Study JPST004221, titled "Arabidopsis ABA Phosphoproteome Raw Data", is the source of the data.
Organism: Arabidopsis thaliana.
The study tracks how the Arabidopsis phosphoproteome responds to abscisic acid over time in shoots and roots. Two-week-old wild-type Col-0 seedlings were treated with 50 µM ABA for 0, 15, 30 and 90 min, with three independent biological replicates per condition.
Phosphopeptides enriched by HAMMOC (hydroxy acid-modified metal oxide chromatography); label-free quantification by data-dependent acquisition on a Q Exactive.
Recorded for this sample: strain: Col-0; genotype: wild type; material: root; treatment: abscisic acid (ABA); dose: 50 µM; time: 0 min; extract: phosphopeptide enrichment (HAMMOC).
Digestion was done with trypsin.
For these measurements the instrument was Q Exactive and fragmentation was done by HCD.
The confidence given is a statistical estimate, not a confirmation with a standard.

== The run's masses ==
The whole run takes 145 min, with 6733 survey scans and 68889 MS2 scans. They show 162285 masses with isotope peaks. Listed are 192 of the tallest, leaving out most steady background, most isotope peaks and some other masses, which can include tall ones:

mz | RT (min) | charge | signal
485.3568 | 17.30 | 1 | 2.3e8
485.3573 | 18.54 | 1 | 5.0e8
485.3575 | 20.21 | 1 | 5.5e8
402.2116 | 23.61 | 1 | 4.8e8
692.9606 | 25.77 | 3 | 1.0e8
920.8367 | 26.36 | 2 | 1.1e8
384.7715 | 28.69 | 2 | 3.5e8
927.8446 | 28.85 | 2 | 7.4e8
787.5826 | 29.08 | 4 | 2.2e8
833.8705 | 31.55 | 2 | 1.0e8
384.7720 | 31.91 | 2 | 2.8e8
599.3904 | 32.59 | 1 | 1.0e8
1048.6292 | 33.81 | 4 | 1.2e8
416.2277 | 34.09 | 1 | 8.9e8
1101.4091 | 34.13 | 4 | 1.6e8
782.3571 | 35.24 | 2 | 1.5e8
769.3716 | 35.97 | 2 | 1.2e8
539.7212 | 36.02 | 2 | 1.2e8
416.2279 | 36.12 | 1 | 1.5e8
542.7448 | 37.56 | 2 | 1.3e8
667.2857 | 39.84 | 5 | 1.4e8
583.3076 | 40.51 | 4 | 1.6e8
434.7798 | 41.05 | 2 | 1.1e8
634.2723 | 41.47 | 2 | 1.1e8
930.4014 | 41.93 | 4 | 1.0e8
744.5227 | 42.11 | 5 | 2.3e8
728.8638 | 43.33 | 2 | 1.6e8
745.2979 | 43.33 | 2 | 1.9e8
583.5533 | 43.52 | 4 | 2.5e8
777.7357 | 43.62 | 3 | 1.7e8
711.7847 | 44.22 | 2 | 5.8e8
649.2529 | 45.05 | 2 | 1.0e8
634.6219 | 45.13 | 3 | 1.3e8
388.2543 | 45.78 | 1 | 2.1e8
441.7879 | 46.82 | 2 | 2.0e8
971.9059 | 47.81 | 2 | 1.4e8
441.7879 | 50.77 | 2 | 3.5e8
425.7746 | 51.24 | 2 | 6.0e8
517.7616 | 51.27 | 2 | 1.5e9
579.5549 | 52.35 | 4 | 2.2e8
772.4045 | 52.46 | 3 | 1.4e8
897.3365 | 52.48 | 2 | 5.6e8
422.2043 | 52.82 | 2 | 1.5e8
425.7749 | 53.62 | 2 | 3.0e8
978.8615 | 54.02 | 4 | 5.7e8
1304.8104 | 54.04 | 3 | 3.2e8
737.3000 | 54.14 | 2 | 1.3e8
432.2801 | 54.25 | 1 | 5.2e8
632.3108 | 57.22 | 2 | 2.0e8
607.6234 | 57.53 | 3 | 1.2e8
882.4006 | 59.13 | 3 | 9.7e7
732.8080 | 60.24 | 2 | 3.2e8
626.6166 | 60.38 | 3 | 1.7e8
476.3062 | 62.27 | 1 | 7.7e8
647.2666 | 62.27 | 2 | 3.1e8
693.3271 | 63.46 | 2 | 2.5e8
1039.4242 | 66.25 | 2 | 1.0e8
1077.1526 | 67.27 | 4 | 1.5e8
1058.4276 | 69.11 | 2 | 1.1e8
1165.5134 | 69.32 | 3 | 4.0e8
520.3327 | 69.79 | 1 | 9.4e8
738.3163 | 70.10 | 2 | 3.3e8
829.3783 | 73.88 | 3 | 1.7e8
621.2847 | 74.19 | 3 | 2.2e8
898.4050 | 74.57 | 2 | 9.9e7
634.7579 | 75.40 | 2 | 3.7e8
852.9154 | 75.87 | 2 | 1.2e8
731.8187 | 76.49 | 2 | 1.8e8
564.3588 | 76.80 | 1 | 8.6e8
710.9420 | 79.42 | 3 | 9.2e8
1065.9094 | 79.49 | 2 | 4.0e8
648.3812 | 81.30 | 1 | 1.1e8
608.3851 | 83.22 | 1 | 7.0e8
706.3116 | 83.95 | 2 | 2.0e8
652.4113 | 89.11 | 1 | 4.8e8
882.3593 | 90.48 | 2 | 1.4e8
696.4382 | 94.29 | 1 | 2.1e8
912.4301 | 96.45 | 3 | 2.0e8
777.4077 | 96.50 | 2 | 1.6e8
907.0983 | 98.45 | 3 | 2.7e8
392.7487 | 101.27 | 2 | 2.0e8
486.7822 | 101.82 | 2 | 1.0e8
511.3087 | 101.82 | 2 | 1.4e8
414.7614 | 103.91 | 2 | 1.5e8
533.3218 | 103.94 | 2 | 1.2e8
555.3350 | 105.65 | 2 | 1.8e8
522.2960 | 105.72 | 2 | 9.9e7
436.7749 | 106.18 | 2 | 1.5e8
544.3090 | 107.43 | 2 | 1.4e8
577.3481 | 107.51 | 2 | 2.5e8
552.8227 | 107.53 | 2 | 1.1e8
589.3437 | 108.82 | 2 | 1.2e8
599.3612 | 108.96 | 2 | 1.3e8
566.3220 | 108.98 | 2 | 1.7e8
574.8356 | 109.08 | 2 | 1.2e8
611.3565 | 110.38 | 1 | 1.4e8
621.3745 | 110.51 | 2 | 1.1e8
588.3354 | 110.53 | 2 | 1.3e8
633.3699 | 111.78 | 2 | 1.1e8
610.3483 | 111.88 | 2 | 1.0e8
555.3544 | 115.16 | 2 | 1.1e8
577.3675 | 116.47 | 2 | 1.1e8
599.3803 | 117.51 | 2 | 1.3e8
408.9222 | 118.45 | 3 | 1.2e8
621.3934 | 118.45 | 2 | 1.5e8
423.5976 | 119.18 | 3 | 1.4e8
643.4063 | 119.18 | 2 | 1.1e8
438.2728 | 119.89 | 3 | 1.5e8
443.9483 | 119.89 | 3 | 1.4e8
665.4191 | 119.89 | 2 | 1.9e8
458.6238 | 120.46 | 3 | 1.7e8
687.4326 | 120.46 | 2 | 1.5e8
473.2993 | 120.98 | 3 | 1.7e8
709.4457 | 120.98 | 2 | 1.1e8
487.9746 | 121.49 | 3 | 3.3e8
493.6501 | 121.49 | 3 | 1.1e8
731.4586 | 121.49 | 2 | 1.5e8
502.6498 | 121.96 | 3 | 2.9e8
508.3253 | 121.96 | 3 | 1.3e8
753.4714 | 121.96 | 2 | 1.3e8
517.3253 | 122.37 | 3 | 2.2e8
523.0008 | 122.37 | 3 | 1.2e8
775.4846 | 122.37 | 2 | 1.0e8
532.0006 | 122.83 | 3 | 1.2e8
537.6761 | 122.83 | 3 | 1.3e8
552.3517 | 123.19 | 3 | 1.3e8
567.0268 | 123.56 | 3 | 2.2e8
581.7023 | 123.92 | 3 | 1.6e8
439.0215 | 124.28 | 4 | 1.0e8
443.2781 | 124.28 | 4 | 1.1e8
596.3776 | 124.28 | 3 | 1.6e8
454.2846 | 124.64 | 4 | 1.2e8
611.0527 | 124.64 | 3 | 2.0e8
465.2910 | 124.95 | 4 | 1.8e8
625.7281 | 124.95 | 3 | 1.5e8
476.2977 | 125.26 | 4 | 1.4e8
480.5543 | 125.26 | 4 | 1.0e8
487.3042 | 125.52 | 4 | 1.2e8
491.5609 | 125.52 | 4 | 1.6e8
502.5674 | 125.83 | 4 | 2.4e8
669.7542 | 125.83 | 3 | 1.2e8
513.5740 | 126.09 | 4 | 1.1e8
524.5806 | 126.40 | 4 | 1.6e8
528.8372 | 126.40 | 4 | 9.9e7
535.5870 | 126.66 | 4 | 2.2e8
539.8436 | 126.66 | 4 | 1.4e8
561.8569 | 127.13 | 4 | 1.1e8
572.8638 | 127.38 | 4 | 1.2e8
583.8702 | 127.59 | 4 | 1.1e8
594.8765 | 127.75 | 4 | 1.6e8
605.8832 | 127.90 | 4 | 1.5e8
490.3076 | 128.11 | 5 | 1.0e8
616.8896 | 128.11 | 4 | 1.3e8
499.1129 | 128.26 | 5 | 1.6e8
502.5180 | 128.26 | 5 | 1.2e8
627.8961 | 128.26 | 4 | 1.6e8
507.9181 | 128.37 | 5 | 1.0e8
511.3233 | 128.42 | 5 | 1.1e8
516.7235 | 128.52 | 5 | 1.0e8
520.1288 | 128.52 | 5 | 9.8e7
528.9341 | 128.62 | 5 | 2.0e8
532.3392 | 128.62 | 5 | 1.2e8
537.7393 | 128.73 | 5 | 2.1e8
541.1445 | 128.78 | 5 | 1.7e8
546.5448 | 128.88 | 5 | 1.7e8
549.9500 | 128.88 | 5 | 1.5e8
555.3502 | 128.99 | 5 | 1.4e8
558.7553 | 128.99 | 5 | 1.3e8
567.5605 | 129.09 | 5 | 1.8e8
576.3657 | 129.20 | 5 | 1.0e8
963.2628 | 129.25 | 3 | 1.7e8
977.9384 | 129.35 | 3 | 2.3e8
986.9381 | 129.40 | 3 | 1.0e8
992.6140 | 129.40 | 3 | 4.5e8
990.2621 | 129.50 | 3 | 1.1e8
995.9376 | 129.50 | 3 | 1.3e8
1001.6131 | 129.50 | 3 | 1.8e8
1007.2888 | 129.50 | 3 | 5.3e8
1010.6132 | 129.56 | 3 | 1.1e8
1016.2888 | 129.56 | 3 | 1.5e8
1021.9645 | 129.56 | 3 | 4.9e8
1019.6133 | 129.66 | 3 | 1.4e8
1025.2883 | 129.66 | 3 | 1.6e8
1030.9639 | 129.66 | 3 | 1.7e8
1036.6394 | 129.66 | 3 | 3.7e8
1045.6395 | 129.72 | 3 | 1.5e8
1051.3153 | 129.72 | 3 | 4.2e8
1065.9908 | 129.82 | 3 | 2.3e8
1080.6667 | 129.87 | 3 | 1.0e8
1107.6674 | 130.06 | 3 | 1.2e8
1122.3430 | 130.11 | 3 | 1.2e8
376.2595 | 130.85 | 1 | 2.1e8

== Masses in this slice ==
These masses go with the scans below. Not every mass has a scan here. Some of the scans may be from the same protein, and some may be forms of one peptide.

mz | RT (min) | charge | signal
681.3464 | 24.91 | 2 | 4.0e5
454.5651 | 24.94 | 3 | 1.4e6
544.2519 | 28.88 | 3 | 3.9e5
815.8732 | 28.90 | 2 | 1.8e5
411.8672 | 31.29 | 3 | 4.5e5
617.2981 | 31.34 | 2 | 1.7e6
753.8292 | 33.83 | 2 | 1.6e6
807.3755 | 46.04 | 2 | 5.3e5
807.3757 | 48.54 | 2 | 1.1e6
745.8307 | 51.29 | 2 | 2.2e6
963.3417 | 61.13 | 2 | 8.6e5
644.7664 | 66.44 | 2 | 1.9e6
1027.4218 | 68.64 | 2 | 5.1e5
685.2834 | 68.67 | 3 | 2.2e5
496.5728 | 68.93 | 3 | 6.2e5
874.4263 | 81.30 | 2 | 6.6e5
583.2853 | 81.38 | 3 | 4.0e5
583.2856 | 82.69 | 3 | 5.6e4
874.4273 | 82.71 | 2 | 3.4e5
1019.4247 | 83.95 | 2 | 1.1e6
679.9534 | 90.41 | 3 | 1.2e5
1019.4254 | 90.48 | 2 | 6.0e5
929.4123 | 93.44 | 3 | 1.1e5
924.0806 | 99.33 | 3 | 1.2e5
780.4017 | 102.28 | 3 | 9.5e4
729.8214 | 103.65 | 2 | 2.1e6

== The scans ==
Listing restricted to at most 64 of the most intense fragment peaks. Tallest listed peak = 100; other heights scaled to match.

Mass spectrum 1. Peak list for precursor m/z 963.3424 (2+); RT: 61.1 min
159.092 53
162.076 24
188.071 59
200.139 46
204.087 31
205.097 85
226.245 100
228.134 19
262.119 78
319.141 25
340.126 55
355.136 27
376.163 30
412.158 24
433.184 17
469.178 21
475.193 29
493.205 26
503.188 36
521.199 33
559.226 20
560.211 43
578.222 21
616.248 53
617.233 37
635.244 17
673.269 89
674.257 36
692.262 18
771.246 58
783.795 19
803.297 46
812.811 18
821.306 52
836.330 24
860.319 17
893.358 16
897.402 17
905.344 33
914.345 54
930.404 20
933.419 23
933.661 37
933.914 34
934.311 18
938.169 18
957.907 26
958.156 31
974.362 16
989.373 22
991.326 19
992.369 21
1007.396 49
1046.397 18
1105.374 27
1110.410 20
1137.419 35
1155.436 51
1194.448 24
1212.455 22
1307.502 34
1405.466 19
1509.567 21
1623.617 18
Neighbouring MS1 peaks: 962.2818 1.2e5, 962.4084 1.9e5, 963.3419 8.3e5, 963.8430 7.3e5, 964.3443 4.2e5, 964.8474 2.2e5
Best hit: EGGGGYGGGEGGGYGGS(+79.97)GGGGGW (99%)
Peak labels: Imm-W (159.092) | y1 (205.097) | y2 (262.119) | y3 (319.141) | b5-H2O (340.126) | y4 (376.163) | y5 (433.184) | a6 (493.205) | b6-H2O (503.188) | b6 (521.199) | y7-H3PO4 (559.226) | b7-H2O (560.211) | b7 (578.222) | y8-H3PO4 (616.248) | b8-H2O (617.233) | b8 (635.244) | y9-H3PO4 (673.269) | b9-H2O (674.257) | b9 (692.262) | y9 (771.246) | b10-H2O (803.297) | b10 (821.306) | y10-H3PO4 (836.330) | b11-H2O (860.319) | y11-H3PO4 (893.358) | precursor-H3PO4++ (914.345) | y10 (934.311) | b13-H2O (974.362) | y11 (991.326) | b13 (992.369) | y13-H3PO4 (1007.396) | y13 (1105.374) | b14-H2O (1137.419) | b14 (1155.436) | b15-H2O (1194.448) | b15 (1212.455) | y17-H3PO4 (1307.502) | b20-H3PO4 (1509.567) | b22-H3PO4 (1623.617)

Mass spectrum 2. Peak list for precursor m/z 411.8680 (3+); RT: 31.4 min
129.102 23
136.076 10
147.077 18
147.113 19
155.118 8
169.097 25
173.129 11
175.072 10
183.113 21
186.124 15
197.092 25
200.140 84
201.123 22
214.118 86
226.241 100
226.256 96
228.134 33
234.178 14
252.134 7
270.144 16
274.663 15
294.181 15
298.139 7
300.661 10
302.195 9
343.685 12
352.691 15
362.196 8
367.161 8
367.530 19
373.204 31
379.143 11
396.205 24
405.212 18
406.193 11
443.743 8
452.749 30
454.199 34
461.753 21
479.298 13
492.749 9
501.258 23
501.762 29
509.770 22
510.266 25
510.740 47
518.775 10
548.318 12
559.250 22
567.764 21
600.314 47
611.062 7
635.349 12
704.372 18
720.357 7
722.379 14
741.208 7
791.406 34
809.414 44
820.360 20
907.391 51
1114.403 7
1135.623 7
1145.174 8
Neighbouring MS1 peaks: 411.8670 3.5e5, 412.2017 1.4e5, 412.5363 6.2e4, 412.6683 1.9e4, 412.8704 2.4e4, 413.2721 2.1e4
Best hit: VNLSSSS(+79.97)GKFK (95%)
Peak labels: y1-H2O (129.102) | y1 (147.113) | a2 (186.124) | b2-NH3 (197.092) | b2 (214.118) | y5-H3PO4++ (274.663) | y2 (294.181) | y6++ (367.161) | y8-H3PO4++ (405.212) | precursor-NH3+++ (406.193) | y8++ (454.199) | y9-H3PO4++ (461.753) | y4 (479.298) | b5 (501.258) | y9++ (510.740) | y10-H3PO4++ (518.775) | y5-H3PO4 (548.318) | y10-NH3++ (559.250) | y10++ (567.764) | y6-H3PO4 (635.349) | y7-H3PO4 (722.379) | y8-H3PO4 (809.414) | y7 (820.360) | y8 (907.391)

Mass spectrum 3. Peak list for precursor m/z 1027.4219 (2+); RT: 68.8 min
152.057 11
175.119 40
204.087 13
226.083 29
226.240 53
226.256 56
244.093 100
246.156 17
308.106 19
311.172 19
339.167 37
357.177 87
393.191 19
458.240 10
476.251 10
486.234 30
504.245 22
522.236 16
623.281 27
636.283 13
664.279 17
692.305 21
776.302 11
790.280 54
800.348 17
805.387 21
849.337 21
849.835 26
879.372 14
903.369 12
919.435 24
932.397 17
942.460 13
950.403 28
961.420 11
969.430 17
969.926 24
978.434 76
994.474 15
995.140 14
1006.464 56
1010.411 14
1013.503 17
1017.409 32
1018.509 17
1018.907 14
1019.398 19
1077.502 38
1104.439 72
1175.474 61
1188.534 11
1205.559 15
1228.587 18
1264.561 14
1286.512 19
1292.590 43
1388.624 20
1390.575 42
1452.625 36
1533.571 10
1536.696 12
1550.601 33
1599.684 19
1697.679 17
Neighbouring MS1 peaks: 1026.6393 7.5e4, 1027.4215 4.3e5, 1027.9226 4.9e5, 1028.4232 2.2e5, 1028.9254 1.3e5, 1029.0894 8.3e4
Best hit: ENIFC(+57.02)SQASNLS(+79.97)TEM(+15.99)AR (90%); or ENIFC(+57.02)SQASNLST(+79.97)EM(+15.99)AR (5%)
Peak labels, assuming the first: y1 (175.119) | b2-H2O (226.083) | b2 (244.093) | y2 (246.156) | internal FC(+57.02) (308.106) | b3-H2O (339.167) | b3 (357.177) | y3 (393.191) | a4 (476.251) | b4-H2O (486.234) | b4 (504.245) | y4 (522.236) | y5 (623.281) | a5 (636.283) | b5 (664.279) | y6-H3PO4 (692.305) | y6 (790.280) | y14-H3PO4++ (800.348) | y7-H3PO4 (805.387) | y14++ (849.337) | y14++ iso1 (849.835) | b7 (879.372) | y7 (903.369) | y8-H3PO4 (919.435) | b8-H2O (932.397) | b8 (950.403) | precursor-H3PO4++ (978.434) | y9-H3PO4 (1006.464) | y8 (1017.409) | precursor-NH3++ (1018.907) | y10-H3PO4 (1077.502) | y9 (1104.439) | y10 (1175.474) | y11-H3PO4 (1205.559) | b11 (1264.561) | y11-NH3 (1286.512) | y12-H3PO4 (1292.590) | y12 (1390.575) | y13-H3PO4 (1452.625) | y13-NH3 (1533.571) | y13 (1550.601) | y14-H3PO4 (1599.684) | y14 (1697.679)

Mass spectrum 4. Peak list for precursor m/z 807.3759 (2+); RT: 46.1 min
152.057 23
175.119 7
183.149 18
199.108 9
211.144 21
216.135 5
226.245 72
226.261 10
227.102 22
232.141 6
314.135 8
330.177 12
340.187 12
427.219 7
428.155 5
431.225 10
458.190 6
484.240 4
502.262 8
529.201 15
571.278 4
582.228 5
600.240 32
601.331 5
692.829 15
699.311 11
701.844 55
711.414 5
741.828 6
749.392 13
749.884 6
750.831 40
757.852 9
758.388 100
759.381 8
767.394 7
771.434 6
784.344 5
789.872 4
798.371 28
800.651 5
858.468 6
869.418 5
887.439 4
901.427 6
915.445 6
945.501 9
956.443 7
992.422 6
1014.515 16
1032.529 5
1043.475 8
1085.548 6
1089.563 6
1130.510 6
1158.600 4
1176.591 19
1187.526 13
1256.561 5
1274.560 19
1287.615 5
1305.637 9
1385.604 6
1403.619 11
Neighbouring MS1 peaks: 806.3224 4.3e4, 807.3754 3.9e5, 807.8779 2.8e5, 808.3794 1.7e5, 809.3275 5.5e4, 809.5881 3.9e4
Best hit: LPESGSSSGLVATNS(+79.97)K (99%)
Peak labels: a2 (183.149) | internal PE-CO (199.108) | b2 (211.144) | y2-H3PO4 (216.135) | internal PE (227.102) | internal PES (314.135) | y3-H3PO4 (330.177) | b3 (340.187) | b4 (427.219) | y3 (428.155) | y4-H3PO4 (431.225) | internal PESGS (458.190) | b5 (484.240) | y5-H3PO4 (502.262) | y4 (529.201) | b6 (571.278) | y5-H2O (582.228) | y5 (600.240) | y6-H3PO4 (601.331) | y6 (699.311) | y15-H3PO4++ (701.844) | y15-H2O++ (741.828) | y15++ (750.831) | precursor-H3PO4++ (758.388) | y8-H3PO4 (771.434) | b9-H2O (784.344) | precursor-H2O++ (798.371) | y9-H3PO4 (858.468) | y8 (869.418) | b10 (915.445) | y10-H3PO4 (945.501) | y9 (956.443) | b11 (1014.515) | y11-H3PO4 (1032.529) | y10 (1043.475) | b12 (1085.548) | y12-H3PO4 (1089.563) | y11 (1130.510) | y13-H3PO4 (1176.591) | y12 (1187.526) | y13-H2O (1256.561) | y13 (1274.560) | y14-H3PO4 (1305.637) | y14-H2O (1385.604) | y14 (1403.619)

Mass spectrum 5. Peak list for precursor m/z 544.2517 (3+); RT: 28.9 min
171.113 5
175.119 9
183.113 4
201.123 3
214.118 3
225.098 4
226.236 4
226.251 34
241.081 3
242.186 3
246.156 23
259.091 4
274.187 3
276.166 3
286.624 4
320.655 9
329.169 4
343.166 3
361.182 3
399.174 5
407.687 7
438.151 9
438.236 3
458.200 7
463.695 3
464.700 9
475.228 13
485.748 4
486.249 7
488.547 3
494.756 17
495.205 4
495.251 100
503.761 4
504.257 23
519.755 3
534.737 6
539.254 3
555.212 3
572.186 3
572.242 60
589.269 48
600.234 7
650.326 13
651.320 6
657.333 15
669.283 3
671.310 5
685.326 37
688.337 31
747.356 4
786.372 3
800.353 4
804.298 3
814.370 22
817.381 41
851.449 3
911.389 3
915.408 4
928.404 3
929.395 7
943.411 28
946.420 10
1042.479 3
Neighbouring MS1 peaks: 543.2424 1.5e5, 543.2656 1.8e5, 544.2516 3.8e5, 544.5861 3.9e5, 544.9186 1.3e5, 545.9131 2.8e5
Best hit: DRDANIEEVNNDAR (99%)
Peak labels: y1 (175.119) | internal VN (214.118) | internal EE-H2O (241.081) | y2 (246.156) | internal EE (259.091) | b5++ (286.624) | b6++ (343.166) | y3 (361.182) | b7-NH3++ (399.174) | b7++ (407.687) | b4 (458.200) | b8-NH3++ (463.695) | y4 (475.228) | b5-NH3 (555.212) | b5 (572.242) | y5 (589.269) | a6 (657.333) | y6-NH3 (671.310) | b6 (685.326) | y6 (688.337) | a7 (786.372) | y7-NH3 (800.353) | b7 (814.370) | y7 (817.381) | y8-H2O (928.404) | y8-NH3 (929.395) | b8 (943.411) | y8 (946.420) | b9 (1042.479)

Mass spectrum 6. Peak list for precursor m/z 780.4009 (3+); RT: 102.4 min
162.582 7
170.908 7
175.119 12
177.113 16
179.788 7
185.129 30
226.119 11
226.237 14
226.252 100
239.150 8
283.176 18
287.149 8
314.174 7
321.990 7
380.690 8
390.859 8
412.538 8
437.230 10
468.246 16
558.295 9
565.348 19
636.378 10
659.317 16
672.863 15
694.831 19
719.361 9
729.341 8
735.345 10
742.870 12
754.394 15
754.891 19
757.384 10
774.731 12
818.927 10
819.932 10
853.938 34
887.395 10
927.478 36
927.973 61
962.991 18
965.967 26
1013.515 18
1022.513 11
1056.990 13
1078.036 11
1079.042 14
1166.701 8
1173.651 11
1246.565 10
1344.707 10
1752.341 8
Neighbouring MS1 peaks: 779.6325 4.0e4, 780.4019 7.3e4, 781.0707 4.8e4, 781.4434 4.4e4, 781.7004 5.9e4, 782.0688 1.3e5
Best hit: ALETAFAQYGDVIDSKIINDR (90%)
Peak labels: y1 (175.119) | b2 (185.129) | b3 (314.174) | b5-H2O (468.246) | y12++ (672.863) | y13++ (754.394) | y13++ iso1 (754.891) | precursor-NH3+++ (774.731) | y15++ (853.938) | y16++ (927.478) | y16++ iso1 (927.973) | y17++ (962.991) | y18++ (1013.515) | y19++ (1078.036) | y12 (1344.707)

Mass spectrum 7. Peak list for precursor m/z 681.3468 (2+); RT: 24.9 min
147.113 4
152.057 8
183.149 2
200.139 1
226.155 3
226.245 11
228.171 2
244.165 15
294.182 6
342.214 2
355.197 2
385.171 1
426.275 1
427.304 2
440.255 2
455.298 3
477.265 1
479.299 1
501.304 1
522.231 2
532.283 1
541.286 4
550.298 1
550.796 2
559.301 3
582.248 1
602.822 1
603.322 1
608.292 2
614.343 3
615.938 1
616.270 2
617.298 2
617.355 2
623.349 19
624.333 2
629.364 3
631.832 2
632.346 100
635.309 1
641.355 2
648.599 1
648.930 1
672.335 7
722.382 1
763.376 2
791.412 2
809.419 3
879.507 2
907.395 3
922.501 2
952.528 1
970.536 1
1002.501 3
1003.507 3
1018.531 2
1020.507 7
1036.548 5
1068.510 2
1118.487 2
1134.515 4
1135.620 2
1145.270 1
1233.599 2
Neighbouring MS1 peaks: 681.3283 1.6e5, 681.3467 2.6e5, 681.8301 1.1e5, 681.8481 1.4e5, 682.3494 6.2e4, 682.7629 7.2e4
Best hit: KVNLSSS(+79.97)SGKFK (45%); or KVNLSSSS(+79.97)GKFK (45%)
Peak labels, assuming the first: y1 (147.113) | b2 (228.171) | y2 (294.182) | b3 (342.214) | a4 (427.304) | b4 (455.298) | y4 (479.299) | b11-H3PO4++ (559.301) | b11++ (608.292) | y11++ (617.298) | b6 (629.364) | precursor-H2O++ (672.335) | y7-H3PO4 (722.382) | y8-H3PO4 (809.419) | y8 (907.395) | y9-H3PO4 (922.501) | b10-H3PO4 (970.536) | y10-H3PO4 (1036.548) | b10 (1068.510) | y10 (1134.515) | y11-H3PO4 (1135.620) | y11 (1233.599)

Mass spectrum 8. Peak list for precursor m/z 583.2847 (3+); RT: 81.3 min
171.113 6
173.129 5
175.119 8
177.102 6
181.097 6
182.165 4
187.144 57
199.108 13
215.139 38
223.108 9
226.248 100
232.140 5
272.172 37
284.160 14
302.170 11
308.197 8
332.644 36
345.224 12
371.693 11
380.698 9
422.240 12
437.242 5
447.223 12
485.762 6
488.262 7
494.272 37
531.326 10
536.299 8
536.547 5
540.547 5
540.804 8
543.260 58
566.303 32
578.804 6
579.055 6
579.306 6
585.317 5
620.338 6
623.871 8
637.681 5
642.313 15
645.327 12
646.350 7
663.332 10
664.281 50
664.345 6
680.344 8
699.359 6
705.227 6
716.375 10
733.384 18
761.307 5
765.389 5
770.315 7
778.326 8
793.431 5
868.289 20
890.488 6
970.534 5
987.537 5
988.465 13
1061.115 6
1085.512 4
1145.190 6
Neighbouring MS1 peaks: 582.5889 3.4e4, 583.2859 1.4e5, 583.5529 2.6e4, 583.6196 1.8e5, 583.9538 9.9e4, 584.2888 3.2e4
Best hit: TLSYPTPPLNPQS(+79.97)PR (99%)
Peak labels: internal PT-CO (171.113) | y1 (175.119) | internal PT-H2O (181.097) | a2 (187.144) | internal PT (199.108) | b2 (215.139) | y2 (272.172) | b3-H2O (284.160) | b3 (302.170) | internal PPL (308.197) | y5++ (332.644) | internal PPLN (422.240) | b4-H2O (447.223) | y9-H3PO4++ (494.272) | y9++ (543.260) | y5-H3PO4 (566.303) | internal PTPPLN (620.338) | y11++ (642.313) | b6-H2O (645.327) | b6 (663.332) | y5 (664.281) | y6-H3PO4 (680.344) | y6-NH3 (761.307) | y6 (778.326) | y7-H3PO4 (793.431) | y8-H3PO4 (890.488) | b9 (970.534) | y9-H3PO4 (987.537) | y8 (988.465) | y9 (1085.512)

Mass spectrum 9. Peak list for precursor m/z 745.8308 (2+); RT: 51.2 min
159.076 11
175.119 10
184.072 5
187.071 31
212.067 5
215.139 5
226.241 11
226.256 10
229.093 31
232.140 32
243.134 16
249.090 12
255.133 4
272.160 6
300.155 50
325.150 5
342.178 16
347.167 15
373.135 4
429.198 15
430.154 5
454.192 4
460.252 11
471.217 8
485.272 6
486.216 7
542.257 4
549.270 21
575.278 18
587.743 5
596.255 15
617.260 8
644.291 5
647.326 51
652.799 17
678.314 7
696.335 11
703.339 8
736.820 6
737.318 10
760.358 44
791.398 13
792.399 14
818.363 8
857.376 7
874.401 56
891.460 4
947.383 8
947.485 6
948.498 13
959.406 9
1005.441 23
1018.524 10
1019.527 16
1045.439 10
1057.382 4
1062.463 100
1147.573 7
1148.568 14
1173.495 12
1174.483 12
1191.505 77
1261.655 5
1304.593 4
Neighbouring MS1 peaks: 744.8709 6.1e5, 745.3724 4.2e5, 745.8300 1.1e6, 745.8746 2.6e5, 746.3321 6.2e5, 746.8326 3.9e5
Best hit: DAIEGMNGQDLDGR (99%)
Peak labels: a2 (159.076) | y1 (175.119) | b2 (187.071) | internal IE-CO (215.139) | y2 (232.140) | internal IE (243.134) | a3 (272.160) | b3 (300.155) | y3 (347.167) | b4 (429.198) | y4 (460.252) | b5 (486.216) | y5 (575.278) | y11-NH3++ (587.743) | y11++ (596.255) | b6 (617.260) | y12-NH3++ (644.291) | y12++ (652.799) | y6 (703.339) | precursor-H2O++ (736.820) | precursor-NH3++ (737.318) | y7 (760.358) | y8-NH3 (857.376) | y8 (874.401) | y9 (1005.441) | y10-NH3 (1045.439) | y10 (1062.463) | y11-H2O (1173.495) | y11-NH3 (1174.483) | y11 (1191.505) | y12 (1304.593)
Probably mixed in: NNLEAGVIEPAM(+15.99)SK, charge 2, m/z 744.87; its peaks: b2 (229.093) | b3 (342.178) | b4 (471.217) | b5 (542.257) | y5 (549.270) | y6 (678.314) | y7 (791.398) | y9 (947.485) | y10 (1018.524) | y11 (1147.573)

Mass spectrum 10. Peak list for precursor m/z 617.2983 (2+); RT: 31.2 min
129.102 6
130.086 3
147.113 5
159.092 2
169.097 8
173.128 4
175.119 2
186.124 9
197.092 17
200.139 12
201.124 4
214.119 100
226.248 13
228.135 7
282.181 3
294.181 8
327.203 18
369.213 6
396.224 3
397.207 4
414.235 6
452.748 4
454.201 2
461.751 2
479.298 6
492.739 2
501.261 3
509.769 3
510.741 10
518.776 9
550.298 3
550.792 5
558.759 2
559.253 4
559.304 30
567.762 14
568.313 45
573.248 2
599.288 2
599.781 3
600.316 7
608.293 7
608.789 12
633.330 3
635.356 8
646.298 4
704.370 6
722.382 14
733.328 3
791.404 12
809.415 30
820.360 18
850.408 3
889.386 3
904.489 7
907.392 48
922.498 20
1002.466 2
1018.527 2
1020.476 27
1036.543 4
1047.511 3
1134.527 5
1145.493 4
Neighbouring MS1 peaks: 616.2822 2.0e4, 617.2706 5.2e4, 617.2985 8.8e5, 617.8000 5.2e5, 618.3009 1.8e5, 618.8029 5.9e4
Same neutral mass as scan 2, in a different charge state and at about the same time. Recurring here: scan 2's y1, y2, y4, y7, y8, y8++, y9++ and y10++.
Best hit: VNLSSSS(+79.97)GKFK (90%); or VNLSSS(+79.97)SGKFK (10%)
Peak labels, assuming the first: y1-H2O (129.102) | y1-NH3 (130.086) | y1 (147.113) | internal LS-CO (173.128) | a2 (186.124) | b2-NH3 (197.092) | internal NL-CO (200.139) | internal LS (201.124) | b2 (214.119) | internal NL (228.135) | y2 (294.181) | b3 (327.203) | b4-H2O (396.224) | b4-NH3 (397.207) | b4 (414.235) | y8++ (454.201) | y9-H3PO4++ (461.751) | y4 (479.298) | y9++ (510.741) | y10-H3PO4++ (518.776) | y10-H2O++ (558.759) | y10-NH3++ (559.253) | y10++ (567.762) | precursor-H3PO4++ (568.313) | precursor-H2O++ (608.293) | precursor-NH3++ (608.789) | y6-H3PO4 (635.356) | y5 (646.298) | y7-H3PO4 (722.382) | y6 (733.328) | y8-H3PO4 (809.415) | y7 (820.360) | y8-H2O (889.386) | y8 (907.392) | y9-H3PO4 (922.498) | y9-H2O (1002.466) | y9 (1020.476) | y10-H3PO4 (1036.543) | y10 (1134.527)

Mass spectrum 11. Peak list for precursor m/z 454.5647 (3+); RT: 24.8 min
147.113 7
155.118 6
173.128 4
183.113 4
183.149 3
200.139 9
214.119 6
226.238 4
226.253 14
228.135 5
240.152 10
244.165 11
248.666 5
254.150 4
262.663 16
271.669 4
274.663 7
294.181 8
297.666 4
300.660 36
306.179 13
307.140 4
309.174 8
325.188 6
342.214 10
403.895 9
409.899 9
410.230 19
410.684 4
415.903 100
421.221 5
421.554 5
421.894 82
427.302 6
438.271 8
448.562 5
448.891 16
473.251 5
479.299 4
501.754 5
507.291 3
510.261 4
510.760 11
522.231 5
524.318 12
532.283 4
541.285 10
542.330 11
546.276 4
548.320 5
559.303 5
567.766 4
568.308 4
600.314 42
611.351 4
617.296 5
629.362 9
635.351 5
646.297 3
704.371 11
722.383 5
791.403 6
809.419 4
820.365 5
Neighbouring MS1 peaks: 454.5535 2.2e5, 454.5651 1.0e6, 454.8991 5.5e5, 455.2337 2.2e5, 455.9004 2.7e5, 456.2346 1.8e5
Compared with scan 2, this peptide measures about 128.09 Da heavier. Shared peaks include that scan's y1, y2, y4, y7 and y10++. Shifted by that mass: scan 2's b2 to 342.214 (b3 here), b5 to 629.362 (b6 here).
Best hit: KVNLSSSS(+79.97)GKFK (98%)
Peak labels: y1 (147.113) | y4++ (240.152) | b5-H2O++ (262.663) | b5++ (271.669) | y5-H3PO4++ (274.663) | y2 (294.181) | b6-H2O++ (306.179) | b3-NH3 (325.188) | b3 (342.214) | y7++ (410.684) | b4-NH3 (438.271) | precursor-H2O+++ (448.562) | precursor-NH3+++ (448.891) | y4 (479.299) | b5-H2O (524.318) | b5 (542.330) | y5-H3PO4 (548.320) | b11-H3PO4++ (559.303) | y10++ (567.766) | y11-H3PO4++ (568.308) | b6-H2O (611.351) | y11++ (617.296) | b6 (629.362) | y6-H3PO4 (635.351) | y5 (646.297) | y7-H3PO4 (722.383) | y8-H3PO4 (809.419) | y7 (820.365)

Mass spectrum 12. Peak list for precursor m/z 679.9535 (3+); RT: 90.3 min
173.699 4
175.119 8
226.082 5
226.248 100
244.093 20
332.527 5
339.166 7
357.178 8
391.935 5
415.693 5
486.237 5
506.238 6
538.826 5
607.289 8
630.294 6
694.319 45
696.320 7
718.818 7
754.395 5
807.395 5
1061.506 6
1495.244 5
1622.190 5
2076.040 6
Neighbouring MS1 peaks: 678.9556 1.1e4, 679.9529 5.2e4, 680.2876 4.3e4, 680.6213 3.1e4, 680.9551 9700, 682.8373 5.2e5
Compared with scan 3, the neutral mass is about 15.99 Da lighter. The peaks in common include that scan's b2, b3 and y1. Shifted by that mass: scan 3's y4 to 506.238, y5 to 607.289.
Best hit: ENIFC(+57.02)SQAS(+79.97)NLSTEMAR (85%); or ENIFC(+57.02)S(+79.97)QASNLSTEMAR (10%)
Peak labels, assuming the first: y1 (175.119) | b2-H2O (226.082) | b2 (244.093) | b3-H2O (339.166) | b3 (357.178) | b4-H2O (486.237) | y4 (506.238) | y5 (607.289) | y6 (694.319) | y13-H3PO4++ (718.818) | y7 (807.395) | y10-H3PO4 (1061.506)

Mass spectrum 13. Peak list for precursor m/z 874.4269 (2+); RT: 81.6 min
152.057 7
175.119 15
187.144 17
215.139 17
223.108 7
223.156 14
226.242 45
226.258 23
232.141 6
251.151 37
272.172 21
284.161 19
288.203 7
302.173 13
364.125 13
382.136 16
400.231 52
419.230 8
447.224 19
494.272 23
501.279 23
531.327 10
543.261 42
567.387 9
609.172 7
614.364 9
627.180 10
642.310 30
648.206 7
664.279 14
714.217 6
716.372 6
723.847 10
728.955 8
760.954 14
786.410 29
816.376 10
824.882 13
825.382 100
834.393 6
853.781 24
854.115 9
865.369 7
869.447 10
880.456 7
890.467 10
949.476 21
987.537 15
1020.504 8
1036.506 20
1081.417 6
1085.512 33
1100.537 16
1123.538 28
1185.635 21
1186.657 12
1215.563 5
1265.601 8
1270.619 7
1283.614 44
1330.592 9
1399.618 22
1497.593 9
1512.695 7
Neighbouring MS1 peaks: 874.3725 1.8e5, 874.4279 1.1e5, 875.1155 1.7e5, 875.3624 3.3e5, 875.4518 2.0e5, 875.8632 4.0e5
Same neutral mass as scan 8, in a different charge state and at about the same time. Recurring here: scan 8's b2, b3, y1, y2, y5, y9, y9++ and y11++.
Best hit: TLSYPTPPLNPQS(+79.97)PR (99%)
Peak labels: y1 (175.119) | a2 (187.144) | b2 (215.139) | y2 (272.172) | b3-H2O (284.161) | b3 (302.173) | b4-H2O (447.224) | y9-H3PO4++ (494.272) | y9++ (543.261) | y11++ (642.310) | y5 (664.279) | y12++ (723.847) | y9-H3PO4 (987.537) | y9 (1085.512) | y11-H3PO4 (1185.635) | y11-H2O (1265.601) | y11 (1283.614)

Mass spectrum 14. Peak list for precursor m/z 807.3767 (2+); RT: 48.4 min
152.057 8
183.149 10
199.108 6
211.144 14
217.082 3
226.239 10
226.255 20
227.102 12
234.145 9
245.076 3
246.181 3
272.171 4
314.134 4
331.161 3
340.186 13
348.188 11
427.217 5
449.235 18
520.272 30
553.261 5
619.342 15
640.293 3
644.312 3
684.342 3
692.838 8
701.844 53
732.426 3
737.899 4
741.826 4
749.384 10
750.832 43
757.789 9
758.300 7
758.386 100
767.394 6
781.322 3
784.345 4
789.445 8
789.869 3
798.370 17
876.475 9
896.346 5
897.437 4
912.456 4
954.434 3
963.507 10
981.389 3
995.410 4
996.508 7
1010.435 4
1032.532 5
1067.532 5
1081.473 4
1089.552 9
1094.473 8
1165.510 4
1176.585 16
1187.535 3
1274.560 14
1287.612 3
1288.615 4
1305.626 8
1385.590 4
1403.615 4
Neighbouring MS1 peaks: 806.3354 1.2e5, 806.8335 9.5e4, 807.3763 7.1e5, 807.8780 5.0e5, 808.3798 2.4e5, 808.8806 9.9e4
The same precursor as scan 4, but 2 min later. A modification may sit on another residue here, which would move the fragments between the two sites. Shared peaks include scan 4's b2, b3, b4, y12, y13, y14 and y15++.
Best hit: LPESGS(+79.97)SSGLVATNSK (98%)
Peak labels: a2 (183.149) | internal PE-CO (199.108) | b2 (211.144) | internal ES (217.082) | internal PE (227.102) | y2 (234.145) | internal PES (314.134) | y3-NH3 (331.161) | b3 (340.186) | y3 (348.188) | b4 (427.217) | y4 (449.235) | y5 (520.272) | b6-H3PO4 (553.261) | y6 (619.342) | b7-H3PO4 (640.293) | y15-H3PO4++ (701.844) | y7 (732.426) | y15-H2O++ (741.826) | y15++ (750.832) | precursor-H3PO4++ (758.386) | b9-H3PO4 (784.345) | y8 (789.445) | precursor-H2O++ (798.370) | y9 (876.475) | b10-H3PO4 (897.437) | y10 (963.507) | b10 (995.410) | b11-H3PO4 (996.508) | y11-H3PO4 (1032.532) | b12-H3PO4 (1067.532) | y12-H3PO4 (1089.552) | b11 (1094.473) | b12 (1165.510) | y13-H3PO4 (1176.585) | y12 (1187.535) | y13 (1274.560) | y14-H3PO4 (1305.626) | y14-H2O (1385.590) | y14 (1403.615)

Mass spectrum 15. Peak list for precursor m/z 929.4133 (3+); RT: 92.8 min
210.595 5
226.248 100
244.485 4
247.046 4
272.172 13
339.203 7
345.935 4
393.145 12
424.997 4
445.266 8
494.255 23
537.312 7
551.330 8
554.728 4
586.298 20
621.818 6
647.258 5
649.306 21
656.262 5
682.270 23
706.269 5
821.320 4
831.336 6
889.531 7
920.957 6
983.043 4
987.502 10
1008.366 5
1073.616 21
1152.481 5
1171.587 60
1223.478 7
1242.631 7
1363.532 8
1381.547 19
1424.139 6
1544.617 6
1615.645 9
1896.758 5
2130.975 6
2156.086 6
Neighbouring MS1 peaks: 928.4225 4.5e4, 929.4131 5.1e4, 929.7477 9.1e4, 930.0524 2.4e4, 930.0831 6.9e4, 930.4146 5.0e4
Best hit: TSGM(+15.99)PSETSDVDSAYAPSPQLPLS(+79.97)PR (90%)
Peak labels: y2 (272.172) | internal PQL (339.203) | b4 (393.145) | y8-H3PO4++ (445.266) | y8++ (494.255) | y10-H3PO4++ (537.312) | y5-H3PO4 (551.330) | y10++ (586.298) | y11++ (621.818) | y5 (649.306) | b7 (706.269) | y8-H3PO4 (889.531) | y8 (987.502) | y10-H3PO4 (1073.616) | y10 (1171.587) | b12 (1223.478) | y11 (1242.631) | b14-H2O (1363.532) | b14 (1381.547) | b15 (1544.617) | b16 (1615.645) | b19 (1896.758)

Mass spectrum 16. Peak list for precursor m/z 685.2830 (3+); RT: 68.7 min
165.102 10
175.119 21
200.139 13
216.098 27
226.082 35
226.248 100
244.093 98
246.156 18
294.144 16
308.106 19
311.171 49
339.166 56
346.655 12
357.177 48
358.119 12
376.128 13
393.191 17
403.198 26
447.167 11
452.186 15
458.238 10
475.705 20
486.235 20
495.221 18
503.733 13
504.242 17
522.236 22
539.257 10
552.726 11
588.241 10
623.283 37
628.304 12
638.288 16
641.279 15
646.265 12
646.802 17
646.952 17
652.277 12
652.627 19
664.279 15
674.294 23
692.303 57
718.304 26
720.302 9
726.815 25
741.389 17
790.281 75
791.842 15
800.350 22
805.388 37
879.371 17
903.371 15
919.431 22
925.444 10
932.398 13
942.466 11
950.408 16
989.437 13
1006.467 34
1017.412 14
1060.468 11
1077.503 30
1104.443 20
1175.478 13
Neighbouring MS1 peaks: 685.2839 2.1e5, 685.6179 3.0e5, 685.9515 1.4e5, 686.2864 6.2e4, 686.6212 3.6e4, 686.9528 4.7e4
Same neutral mass as scan 3, in a different charge state and at about the same time. The peaks in common include that scan's y3, y4, y5, y6, y7, y8, y9 and y10.
Best hit: ENIFC(+57.02)SQASNLS(+79.97)TEM(+15.99)AR (99%)
Peak labels: y1 (175.119) | a2 (216.098) | b2-H2O (226.082) | b2 (244.093) | y2 (246.156) | internal FC(+57.02) (308.106) | b3-H2O (339.166) | y6-H3PO4++ (346.655) | b3 (357.177) | internal C(+57.02)SQ-H2O (358.119) | internal C(+57.02)SQ (376.128) | y3 (393.191) | y7-H3PO4++ (403.198) | internal C(+57.02)SQA (447.167) | y7++ (452.186) | y4-CH4SO (458.238) | b4-H2O (486.235) | y9-H3PO4++ (503.733) | b4 (504.242) | y4 (522.236) | y10-H3PO4++ (539.257) | y9++ (552.726) | y10++ (588.241) | y5 (623.283) | b5-H2O (646.265) | y12-H3PO4++ (646.802) | y11++ (652.277) | precursor-H3PO4+++ (652.627) | b5 (664.279) | y6-H3PO4 (692.303) | y13-H3PO4++ (726.815) | y6 (790.281) | y14-H3PO4++ (800.350) | y7-H3PO4 (805.388) | b7 (879.371) | y7 (903.371) | y8-H3PO4 (919.431) | b8-H2O (932.398) | b8 (950.408) | y9-H3PO4 (1006.467) | y8 (1017.412) | y10-H3PO4 (1077.503) | y9 (1104.443) | y10 (1175.478)

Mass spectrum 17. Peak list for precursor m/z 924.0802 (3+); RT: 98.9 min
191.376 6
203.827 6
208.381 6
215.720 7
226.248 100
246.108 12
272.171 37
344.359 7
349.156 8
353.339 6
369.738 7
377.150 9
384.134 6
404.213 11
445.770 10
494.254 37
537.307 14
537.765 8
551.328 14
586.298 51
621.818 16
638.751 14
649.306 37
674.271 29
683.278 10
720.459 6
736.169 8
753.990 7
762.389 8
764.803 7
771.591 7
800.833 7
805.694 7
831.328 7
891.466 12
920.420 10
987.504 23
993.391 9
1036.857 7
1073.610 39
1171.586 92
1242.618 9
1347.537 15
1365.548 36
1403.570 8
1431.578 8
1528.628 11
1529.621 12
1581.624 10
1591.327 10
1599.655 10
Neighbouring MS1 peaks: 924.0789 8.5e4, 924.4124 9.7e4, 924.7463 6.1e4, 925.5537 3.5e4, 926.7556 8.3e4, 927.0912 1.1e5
Against scan 15, this peptide measures about 16.00 Da lighter. The peaks in common include scan 15's y2, y5, y8, y8++, y10, y10++, y11 and y11++. Shifted by that mass: that scan's b4 to 377.150, b14 to 1365.548, b15 to 1528.628, b16 to 1599.655.
Best hit: TSGMPSETSDVDSAYAPSPQLPLS(+79.97)PR (90%)
Peak labels: b3 (246.108) | y2 (272.171) | a4 (349.156) | b4 (377.150) | y8++ (494.254) | y10-H3PO4++ (537.307) | y9++ (537.765) | y5-H3PO4 (551.328) | y10++ (586.298) | y11++ (621.818) | y5 (649.306) | y6 (762.389) | y8 (987.504) | b10 (993.391) | y10-H3PO4 (1073.610) | y10 (1171.586) | y11 (1242.618) | b14-H2O (1347.537) | b14 (1365.548) | b15 (1528.628) | b15 iso1 (1529.621) | b16-H2O (1581.624) | b16 (1599.655)

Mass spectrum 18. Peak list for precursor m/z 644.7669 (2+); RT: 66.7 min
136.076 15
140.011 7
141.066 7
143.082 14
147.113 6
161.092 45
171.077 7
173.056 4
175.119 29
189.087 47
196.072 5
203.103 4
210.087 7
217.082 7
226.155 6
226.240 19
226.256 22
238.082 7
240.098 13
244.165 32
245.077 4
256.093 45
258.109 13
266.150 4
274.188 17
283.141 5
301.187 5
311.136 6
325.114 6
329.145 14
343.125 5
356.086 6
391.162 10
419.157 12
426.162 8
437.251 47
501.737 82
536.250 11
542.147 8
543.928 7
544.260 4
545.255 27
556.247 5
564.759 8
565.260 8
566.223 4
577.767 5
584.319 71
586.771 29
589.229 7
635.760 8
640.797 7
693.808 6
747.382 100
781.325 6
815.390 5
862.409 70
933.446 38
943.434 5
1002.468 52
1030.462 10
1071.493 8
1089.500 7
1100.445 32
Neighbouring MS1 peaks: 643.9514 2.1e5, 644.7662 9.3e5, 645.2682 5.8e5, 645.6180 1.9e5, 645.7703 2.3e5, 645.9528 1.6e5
Best hit: TSS(+79.97)ADYFYVR (99%)
Peak labels: Imm-Y (136.076) | a2 (161.092) | b2-H2O (171.077) | y1 (175.119) | b2 (189.087) | b3-H3PO4 (258.109) | y2 (274.188) | internal YF (311.136) | b4-H3PO4 (329.145) | b3 (356.086) | y3 (437.251) | y8-H3PO4++ (501.737) | b5 (542.147) | y9-H3PO4++ (545.255) | y4 (584.319) | internal DYFY (589.229) | precursor-H2O++ (635.760) | y5 (747.382) | y6 (862.409) | y7 (933.446) | y8-H3PO4 (1002.468) | y9-H3PO4 (1089.500) | y8 (1100.445)

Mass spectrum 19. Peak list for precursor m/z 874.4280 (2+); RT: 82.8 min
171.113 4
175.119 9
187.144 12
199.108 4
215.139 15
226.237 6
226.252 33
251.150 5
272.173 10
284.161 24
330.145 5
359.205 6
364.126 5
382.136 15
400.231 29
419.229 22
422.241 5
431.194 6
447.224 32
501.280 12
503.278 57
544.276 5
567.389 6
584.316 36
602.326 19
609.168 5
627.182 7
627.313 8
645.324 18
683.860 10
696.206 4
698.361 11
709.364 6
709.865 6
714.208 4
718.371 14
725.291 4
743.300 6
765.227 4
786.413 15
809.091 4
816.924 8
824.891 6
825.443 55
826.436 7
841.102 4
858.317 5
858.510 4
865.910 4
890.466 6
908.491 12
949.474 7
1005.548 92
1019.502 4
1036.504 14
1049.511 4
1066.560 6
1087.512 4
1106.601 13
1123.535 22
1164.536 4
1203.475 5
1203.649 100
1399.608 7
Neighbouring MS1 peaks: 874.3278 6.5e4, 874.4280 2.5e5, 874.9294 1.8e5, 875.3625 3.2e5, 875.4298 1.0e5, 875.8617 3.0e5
Same precursor as scan 13. A modification may sit on another residue here, which would move the fragments between the two sites. Recurring here: scan 13's b2, y1 and y2.
Best hit: TLS(+79.97)YPTPPLNPQSPR (98%)
Peak labels: internal PT-CO (171.113) | y1 (175.119) | a2 (187.144) | internal PT (199.108) | b2 (215.139) | y2 (272.173) | b3-H3PO4 (284.161) | y3 (359.205) | b3-H2O (364.126) | b3 (382.136) | internal PPLN (422.241) | b4-H3PO4 (447.224) | y9++ (503.278) | b5-H3PO4 (544.276) | y5 (584.316) | y11++ (602.326) | b6-H3PO4 (645.324) | y12++ (683.860) | y6 (698.361) | y13-H3PO4++ (718.371) | b6-H2O (725.291) | b6 (743.300) | precursor-H3PO4++ (825.443) | precursor-NH3++ (865.910) | y8 (908.491) | y9 (1005.548) | b10-H3PO4 (1066.560) | y10 (1106.601) | b10 (1164.536) | y11 (1203.649)

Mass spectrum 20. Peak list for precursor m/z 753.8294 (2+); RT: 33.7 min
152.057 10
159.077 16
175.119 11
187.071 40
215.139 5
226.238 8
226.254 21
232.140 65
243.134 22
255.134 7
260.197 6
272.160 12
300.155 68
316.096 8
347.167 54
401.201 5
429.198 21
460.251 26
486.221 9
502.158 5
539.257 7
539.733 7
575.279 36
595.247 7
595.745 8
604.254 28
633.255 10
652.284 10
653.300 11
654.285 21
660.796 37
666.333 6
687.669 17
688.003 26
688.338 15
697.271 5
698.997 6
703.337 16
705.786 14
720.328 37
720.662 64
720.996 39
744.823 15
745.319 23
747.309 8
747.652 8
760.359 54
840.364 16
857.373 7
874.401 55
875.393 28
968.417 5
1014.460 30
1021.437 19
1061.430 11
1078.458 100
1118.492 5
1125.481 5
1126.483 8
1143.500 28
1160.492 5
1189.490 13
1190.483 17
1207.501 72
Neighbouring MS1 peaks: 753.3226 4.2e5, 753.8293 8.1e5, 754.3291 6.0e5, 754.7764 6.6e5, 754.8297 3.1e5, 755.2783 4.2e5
Compared with scan 9, the neutral mass is about 16.00 Da heavier. Recurring here: that scan's y1, y2, y3, y4, y5, y6, y7 and y8. Moved by the same mass, divided by the ion's charge: that scan's b6 to 633.255, y9 to 1021.437, y10 to 1078.458, y11 to 1207.501, y11++ to 604.254.
Best hit: DAIEGM(+15.99)NGQDLDGR (99%)
Peak labels: a2 (159.077) | y1 (175.119) | b2 (187.071) | internal IE-CO (215.139) | y2 (232.140) | internal IE (243.134) | a3 (272.160) | b3 (300.155) | y3 (347.167) | a4 (401.201) | b4 (429.198) | y4 (460.251) | b5 (486.221) | y10++ (539.733) | y5 (575.279) | y11-H2O++ (595.247) | y11-NH3++ (595.745) | y11++ (604.254) | b6 (633.255) | y12-NH3++ (652.284) | y12++ (660.796) | y6 (703.337) | precursor-H2O++ (744.823) | precursor-NH3++ (745.319) | y7 (760.359) | y8-NH3 (857.373) | y8 (874.401) | y10-CH4SO (1014.460) | y9 (1021.437) | y10-NH3 (1061.430) | y10 (1078.458) | y11-CH4SO (1143.500) | b11 (1160.492) | y11-H2O (1189.490) | y11-NH3 (1190.483) | y11 (1207.501)

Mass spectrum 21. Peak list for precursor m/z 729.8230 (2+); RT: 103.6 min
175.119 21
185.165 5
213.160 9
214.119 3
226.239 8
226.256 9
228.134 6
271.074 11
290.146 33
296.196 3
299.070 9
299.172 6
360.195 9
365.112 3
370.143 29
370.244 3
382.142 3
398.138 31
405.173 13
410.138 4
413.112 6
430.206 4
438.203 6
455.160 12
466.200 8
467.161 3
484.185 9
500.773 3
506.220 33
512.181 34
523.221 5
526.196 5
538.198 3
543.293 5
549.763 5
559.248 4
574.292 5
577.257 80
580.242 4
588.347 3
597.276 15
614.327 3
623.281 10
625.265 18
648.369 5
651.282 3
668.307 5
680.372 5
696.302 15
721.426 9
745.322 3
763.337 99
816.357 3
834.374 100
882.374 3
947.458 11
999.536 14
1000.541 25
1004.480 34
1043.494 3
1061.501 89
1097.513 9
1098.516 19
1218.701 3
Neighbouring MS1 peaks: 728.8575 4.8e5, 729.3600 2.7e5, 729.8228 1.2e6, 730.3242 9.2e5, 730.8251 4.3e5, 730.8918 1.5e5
Best hit: C(+47.98)FVGGLAWATDDR (85%)
Peak labels: y1 (175.119) | internal VGG (214.119) | internal GGL (228.134) | a2 (271.074) | y2 (290.146) | b2 (299.070) | internal GGLA (299.172) | a3 (370.143) | b3 (398.138) | y3 (405.173) | internal AWAT (430.206) | b4 (455.160) | a5 (484.185) | y4 (506.220) | b5 (512.181) | y5-H2O (559.248) | y5 (577.257) | b6 (625.265) | a7 (668.307) | b7 (696.302) | y6-H2O (745.322) | y6 (763.337) | y7-H2O (816.357) | y7 (834.374) | b8 (882.374) | y8 (947.458) | y9 (1004.480) | y10-H2O (1043.494) | y10 (1061.501)

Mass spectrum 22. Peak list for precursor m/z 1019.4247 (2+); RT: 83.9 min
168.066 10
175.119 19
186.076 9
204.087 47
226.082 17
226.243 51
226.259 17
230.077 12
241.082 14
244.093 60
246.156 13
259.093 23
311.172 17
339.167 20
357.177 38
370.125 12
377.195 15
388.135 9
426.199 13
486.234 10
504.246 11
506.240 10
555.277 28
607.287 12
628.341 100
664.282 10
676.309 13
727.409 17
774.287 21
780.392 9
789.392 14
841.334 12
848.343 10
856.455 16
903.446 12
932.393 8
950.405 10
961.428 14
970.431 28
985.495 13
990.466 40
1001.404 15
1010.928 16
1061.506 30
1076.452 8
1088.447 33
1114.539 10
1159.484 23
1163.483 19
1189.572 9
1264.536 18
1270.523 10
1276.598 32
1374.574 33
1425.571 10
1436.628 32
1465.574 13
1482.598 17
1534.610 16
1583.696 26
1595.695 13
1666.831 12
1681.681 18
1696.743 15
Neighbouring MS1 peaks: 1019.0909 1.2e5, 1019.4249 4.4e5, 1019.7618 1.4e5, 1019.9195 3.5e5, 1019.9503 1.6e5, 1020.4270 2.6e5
The same neutral mass as scan 12, at another charge, but 6 min earlier. A modification may sit on another residue here, which would move the fragments between the two sites. The peaks in common include scan 12's b2, b3, y1, y4 and y5.
Best hit: ENIFC(+57.02)SQASNLS(+79.97)TEMAR (99%)
Peak labels: y1 (175.119) | b2-H2O (226.082) | b2 (244.093) | y2 (246.156) | b3-H2O (339.167) | b3 (357.177) | y3 (377.195) | b4-H2O (486.234) | b4 (504.246) | y4 (506.240) | y5 (607.287) | b5 (664.282) | y6-H3PO4 (676.309) | y6 (774.287) | y7-H3PO4 (789.392) | y14++ (841.334) | b8-H2O (932.393) | b8 (950.405) | precursor-H3PO4++ (970.431) | y9-H3PO4 (990.466) | y8 (1001.404) | y10-H3PO4 (1061.506) | y9 (1088.447) | y10 (1159.484) | y11-H3PO4 (1189.572) | y11-NH3 (1270.523) | y12-H3PO4 (1276.598) | y12 (1374.574) | y13-H3PO4 (1436.628) | y13 (1534.610) | y14-H3PO4 (1583.696) | y14 (1681.681)

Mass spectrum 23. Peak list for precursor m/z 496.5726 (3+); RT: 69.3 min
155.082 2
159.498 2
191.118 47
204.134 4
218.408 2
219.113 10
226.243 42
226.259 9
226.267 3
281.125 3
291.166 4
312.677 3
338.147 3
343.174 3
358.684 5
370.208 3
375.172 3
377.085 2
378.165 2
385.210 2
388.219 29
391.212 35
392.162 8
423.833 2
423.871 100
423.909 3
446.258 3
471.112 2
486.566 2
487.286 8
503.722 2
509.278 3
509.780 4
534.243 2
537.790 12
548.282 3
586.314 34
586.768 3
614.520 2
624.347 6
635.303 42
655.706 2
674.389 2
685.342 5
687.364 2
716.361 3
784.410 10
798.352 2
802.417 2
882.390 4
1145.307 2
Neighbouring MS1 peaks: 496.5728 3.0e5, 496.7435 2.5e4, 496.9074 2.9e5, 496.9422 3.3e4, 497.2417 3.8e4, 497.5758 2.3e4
Best hit: AFPGGS(+79.97)GPIHVPSGK (99%)
Peak labels: internal PG (155.082) | a2 (191.118) | y2 (204.134) | b2 (219.113) | y3 (291.166) | y6++ (312.677) | y4-H2O (370.208) | y4 (388.219) | y13+++ (423.871) | y9++ (446.258) | y5 (487.286) | y11-H3PO4++ (509.278) | y11-H3PO4++ iso1 (509.780) | y12-H3PO4++ (537.790) | y13-H3PO4++ (586.314) | y6 (624.347) | y13++ (635.303)

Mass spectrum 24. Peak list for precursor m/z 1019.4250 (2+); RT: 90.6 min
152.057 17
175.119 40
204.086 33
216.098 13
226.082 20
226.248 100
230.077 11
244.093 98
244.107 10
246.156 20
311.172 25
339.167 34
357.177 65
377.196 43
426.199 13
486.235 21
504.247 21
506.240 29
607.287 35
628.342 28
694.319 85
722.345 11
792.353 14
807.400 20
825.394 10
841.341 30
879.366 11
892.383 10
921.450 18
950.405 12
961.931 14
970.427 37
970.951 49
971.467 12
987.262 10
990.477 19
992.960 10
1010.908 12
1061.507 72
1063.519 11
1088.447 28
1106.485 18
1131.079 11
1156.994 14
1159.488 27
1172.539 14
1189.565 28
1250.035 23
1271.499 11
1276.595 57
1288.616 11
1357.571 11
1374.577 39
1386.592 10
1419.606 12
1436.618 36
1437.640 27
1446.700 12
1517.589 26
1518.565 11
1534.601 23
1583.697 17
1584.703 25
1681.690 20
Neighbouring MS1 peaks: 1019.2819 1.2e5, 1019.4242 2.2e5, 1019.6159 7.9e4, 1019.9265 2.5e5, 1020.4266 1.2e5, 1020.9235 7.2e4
The same precursor as scan 22, but 7 min later. A modification may sit on another residue here, which would move the fragments between the two sites. Recurring here: that scan's y3, y4, y5, y9, y10, y12, y13 and y14++.
Best hit: ENIFC(+57.02)SQAS(+79.97)NLSTEMAR (99%)
Peak labels: y1 (175.119) | a2 (216.098) | b2-H2O (226.082) | b2 (244.093) | y2 (246.156) | b3-H2O (339.167) | b3 (357.177) | y3 (377.196) | b4-H2O (486.235) | b4 (504.247) | y4 (506.240) | y5 (607.287) | y6 (694.319) | y14-H3PO4++ (792.353) | y7 (807.400) | y14++ (841.341) | b7 (879.366) | y8 (921.450) | b8 (950.405) | y9-H3PO4 (990.477) | precursor-NH3++ (1010.908) | y10-H3PO4 (1061.507) | y9 (1088.447) | y10 (1159.488) | y11-H3PO4 (1189.565) | y12-H3PO4 (1276.595) | y12 (1374.577) | y13-H3PO4 (1436.618) | y13-NH3 (1517.589) | y13 (1534.601) | y14-H3PO4 (1583.697) | y14-H3PO4 iso1 (1584.703)

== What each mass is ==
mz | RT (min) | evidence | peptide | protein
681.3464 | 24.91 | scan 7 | KVNLSSS(+79.97)SGKFK (site uncertain) | PUX2
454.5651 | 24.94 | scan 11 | KVNLSSSS(+79.97)GKFK | PUX2
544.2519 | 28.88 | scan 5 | DRDANIEEVNNDAR | VCR
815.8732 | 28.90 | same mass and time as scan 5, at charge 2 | DRDANIEEVNNDAR | VCR
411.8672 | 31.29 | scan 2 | VNLSSSS(+79.97)GKFK | PUX2
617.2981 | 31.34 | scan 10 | VNLSSSS(+79.97)GKFK (site uncertain) | PUX2
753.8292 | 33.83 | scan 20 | DAIEGM(+15.99)NGQDLDGR | RBG7
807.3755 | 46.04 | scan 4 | LPESGSSSGLVATNS(+79.97)K | VCR
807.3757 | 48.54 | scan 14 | LPESGS(+79.97)SSGLVATNSK | VCR
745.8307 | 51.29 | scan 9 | DAIEGMNGQDLDGR | RBG7
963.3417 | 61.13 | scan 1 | EGGGGYGGGEGGGYGGS(+79.97)GGGGGW | RBG7
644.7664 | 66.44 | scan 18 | TSS(+79.97)ADYFYVR | VCR
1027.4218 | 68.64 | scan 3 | ENIFC(+57.02)SQASNLS(+79.97)TEM(+15.99)AR (site uncertain) | VCR
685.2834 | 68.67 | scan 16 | ENIFC(+57.02)SQASNLS(+79.97)TEM(+15.99)AR | VCR
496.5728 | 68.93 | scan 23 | AFPGGS(+79.97)GPIHVPSGK | VCR
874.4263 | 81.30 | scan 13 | TLSYPTPPLNPQS(+79.97)PR | VCR
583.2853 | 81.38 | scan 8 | TLSYPTPPLNPQS(+79.97)PR | VCR
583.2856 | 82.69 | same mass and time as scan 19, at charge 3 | TLS(+79.97)YPTPPLNPQSPR | VCR
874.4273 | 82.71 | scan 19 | TLS(+79.97)YPTPPLNPQSPR | VCR
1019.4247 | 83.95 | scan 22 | ENIFC(+57.02)SQASNLS(+79.97)TEMAR | VCR
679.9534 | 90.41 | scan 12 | ENIFC(+57.02)SQAS(+79.97)NLSTEMAR (site uncertain) | VCR
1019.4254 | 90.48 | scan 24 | ENIFC(+57.02)SQAS(+79.97)NLSTEMAR | VCR
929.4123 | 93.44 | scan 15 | TSGM(+15.99)PSETSDVDSAYAPSPQLPLS(+79.97)PR | VCR
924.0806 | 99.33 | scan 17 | TSGMPSETSDVDSAYAPSPQLPLS(+79.97)PR | VCR
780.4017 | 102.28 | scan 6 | ALETAFAQYGDVIDSKIINDR | RBG7
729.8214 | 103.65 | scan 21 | C(+47.98)FVGGLAWATDDR | RBG7

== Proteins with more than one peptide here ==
- Scans 1, 6, 9, 20 and 21: 4 peptides of Glycine-rich RNA-binding protein 7 (RBG7, Q03250). These scans cover residues 10-43, 64-77 and 154-176 of its 176 residues.
- Scans 2, 7, 10 and 11: 2 peptides of Plant UBX domain-containing protein 2 (PUX2, Q9ZU93). These scans cover residues 14-25 of its 458 residues.
- Scans 3, 4, 5, 8, 12, 13, 14, 15, 16, 17, 18, 19, 22, 23 and 24: 7 peptides of Varicose-related protein (VCR, Q9LTT9). These scans cover residues 79-93, 126-140, 625-650, 678-687, 759-772, 807-823 and 862-877 of its 1340 residues.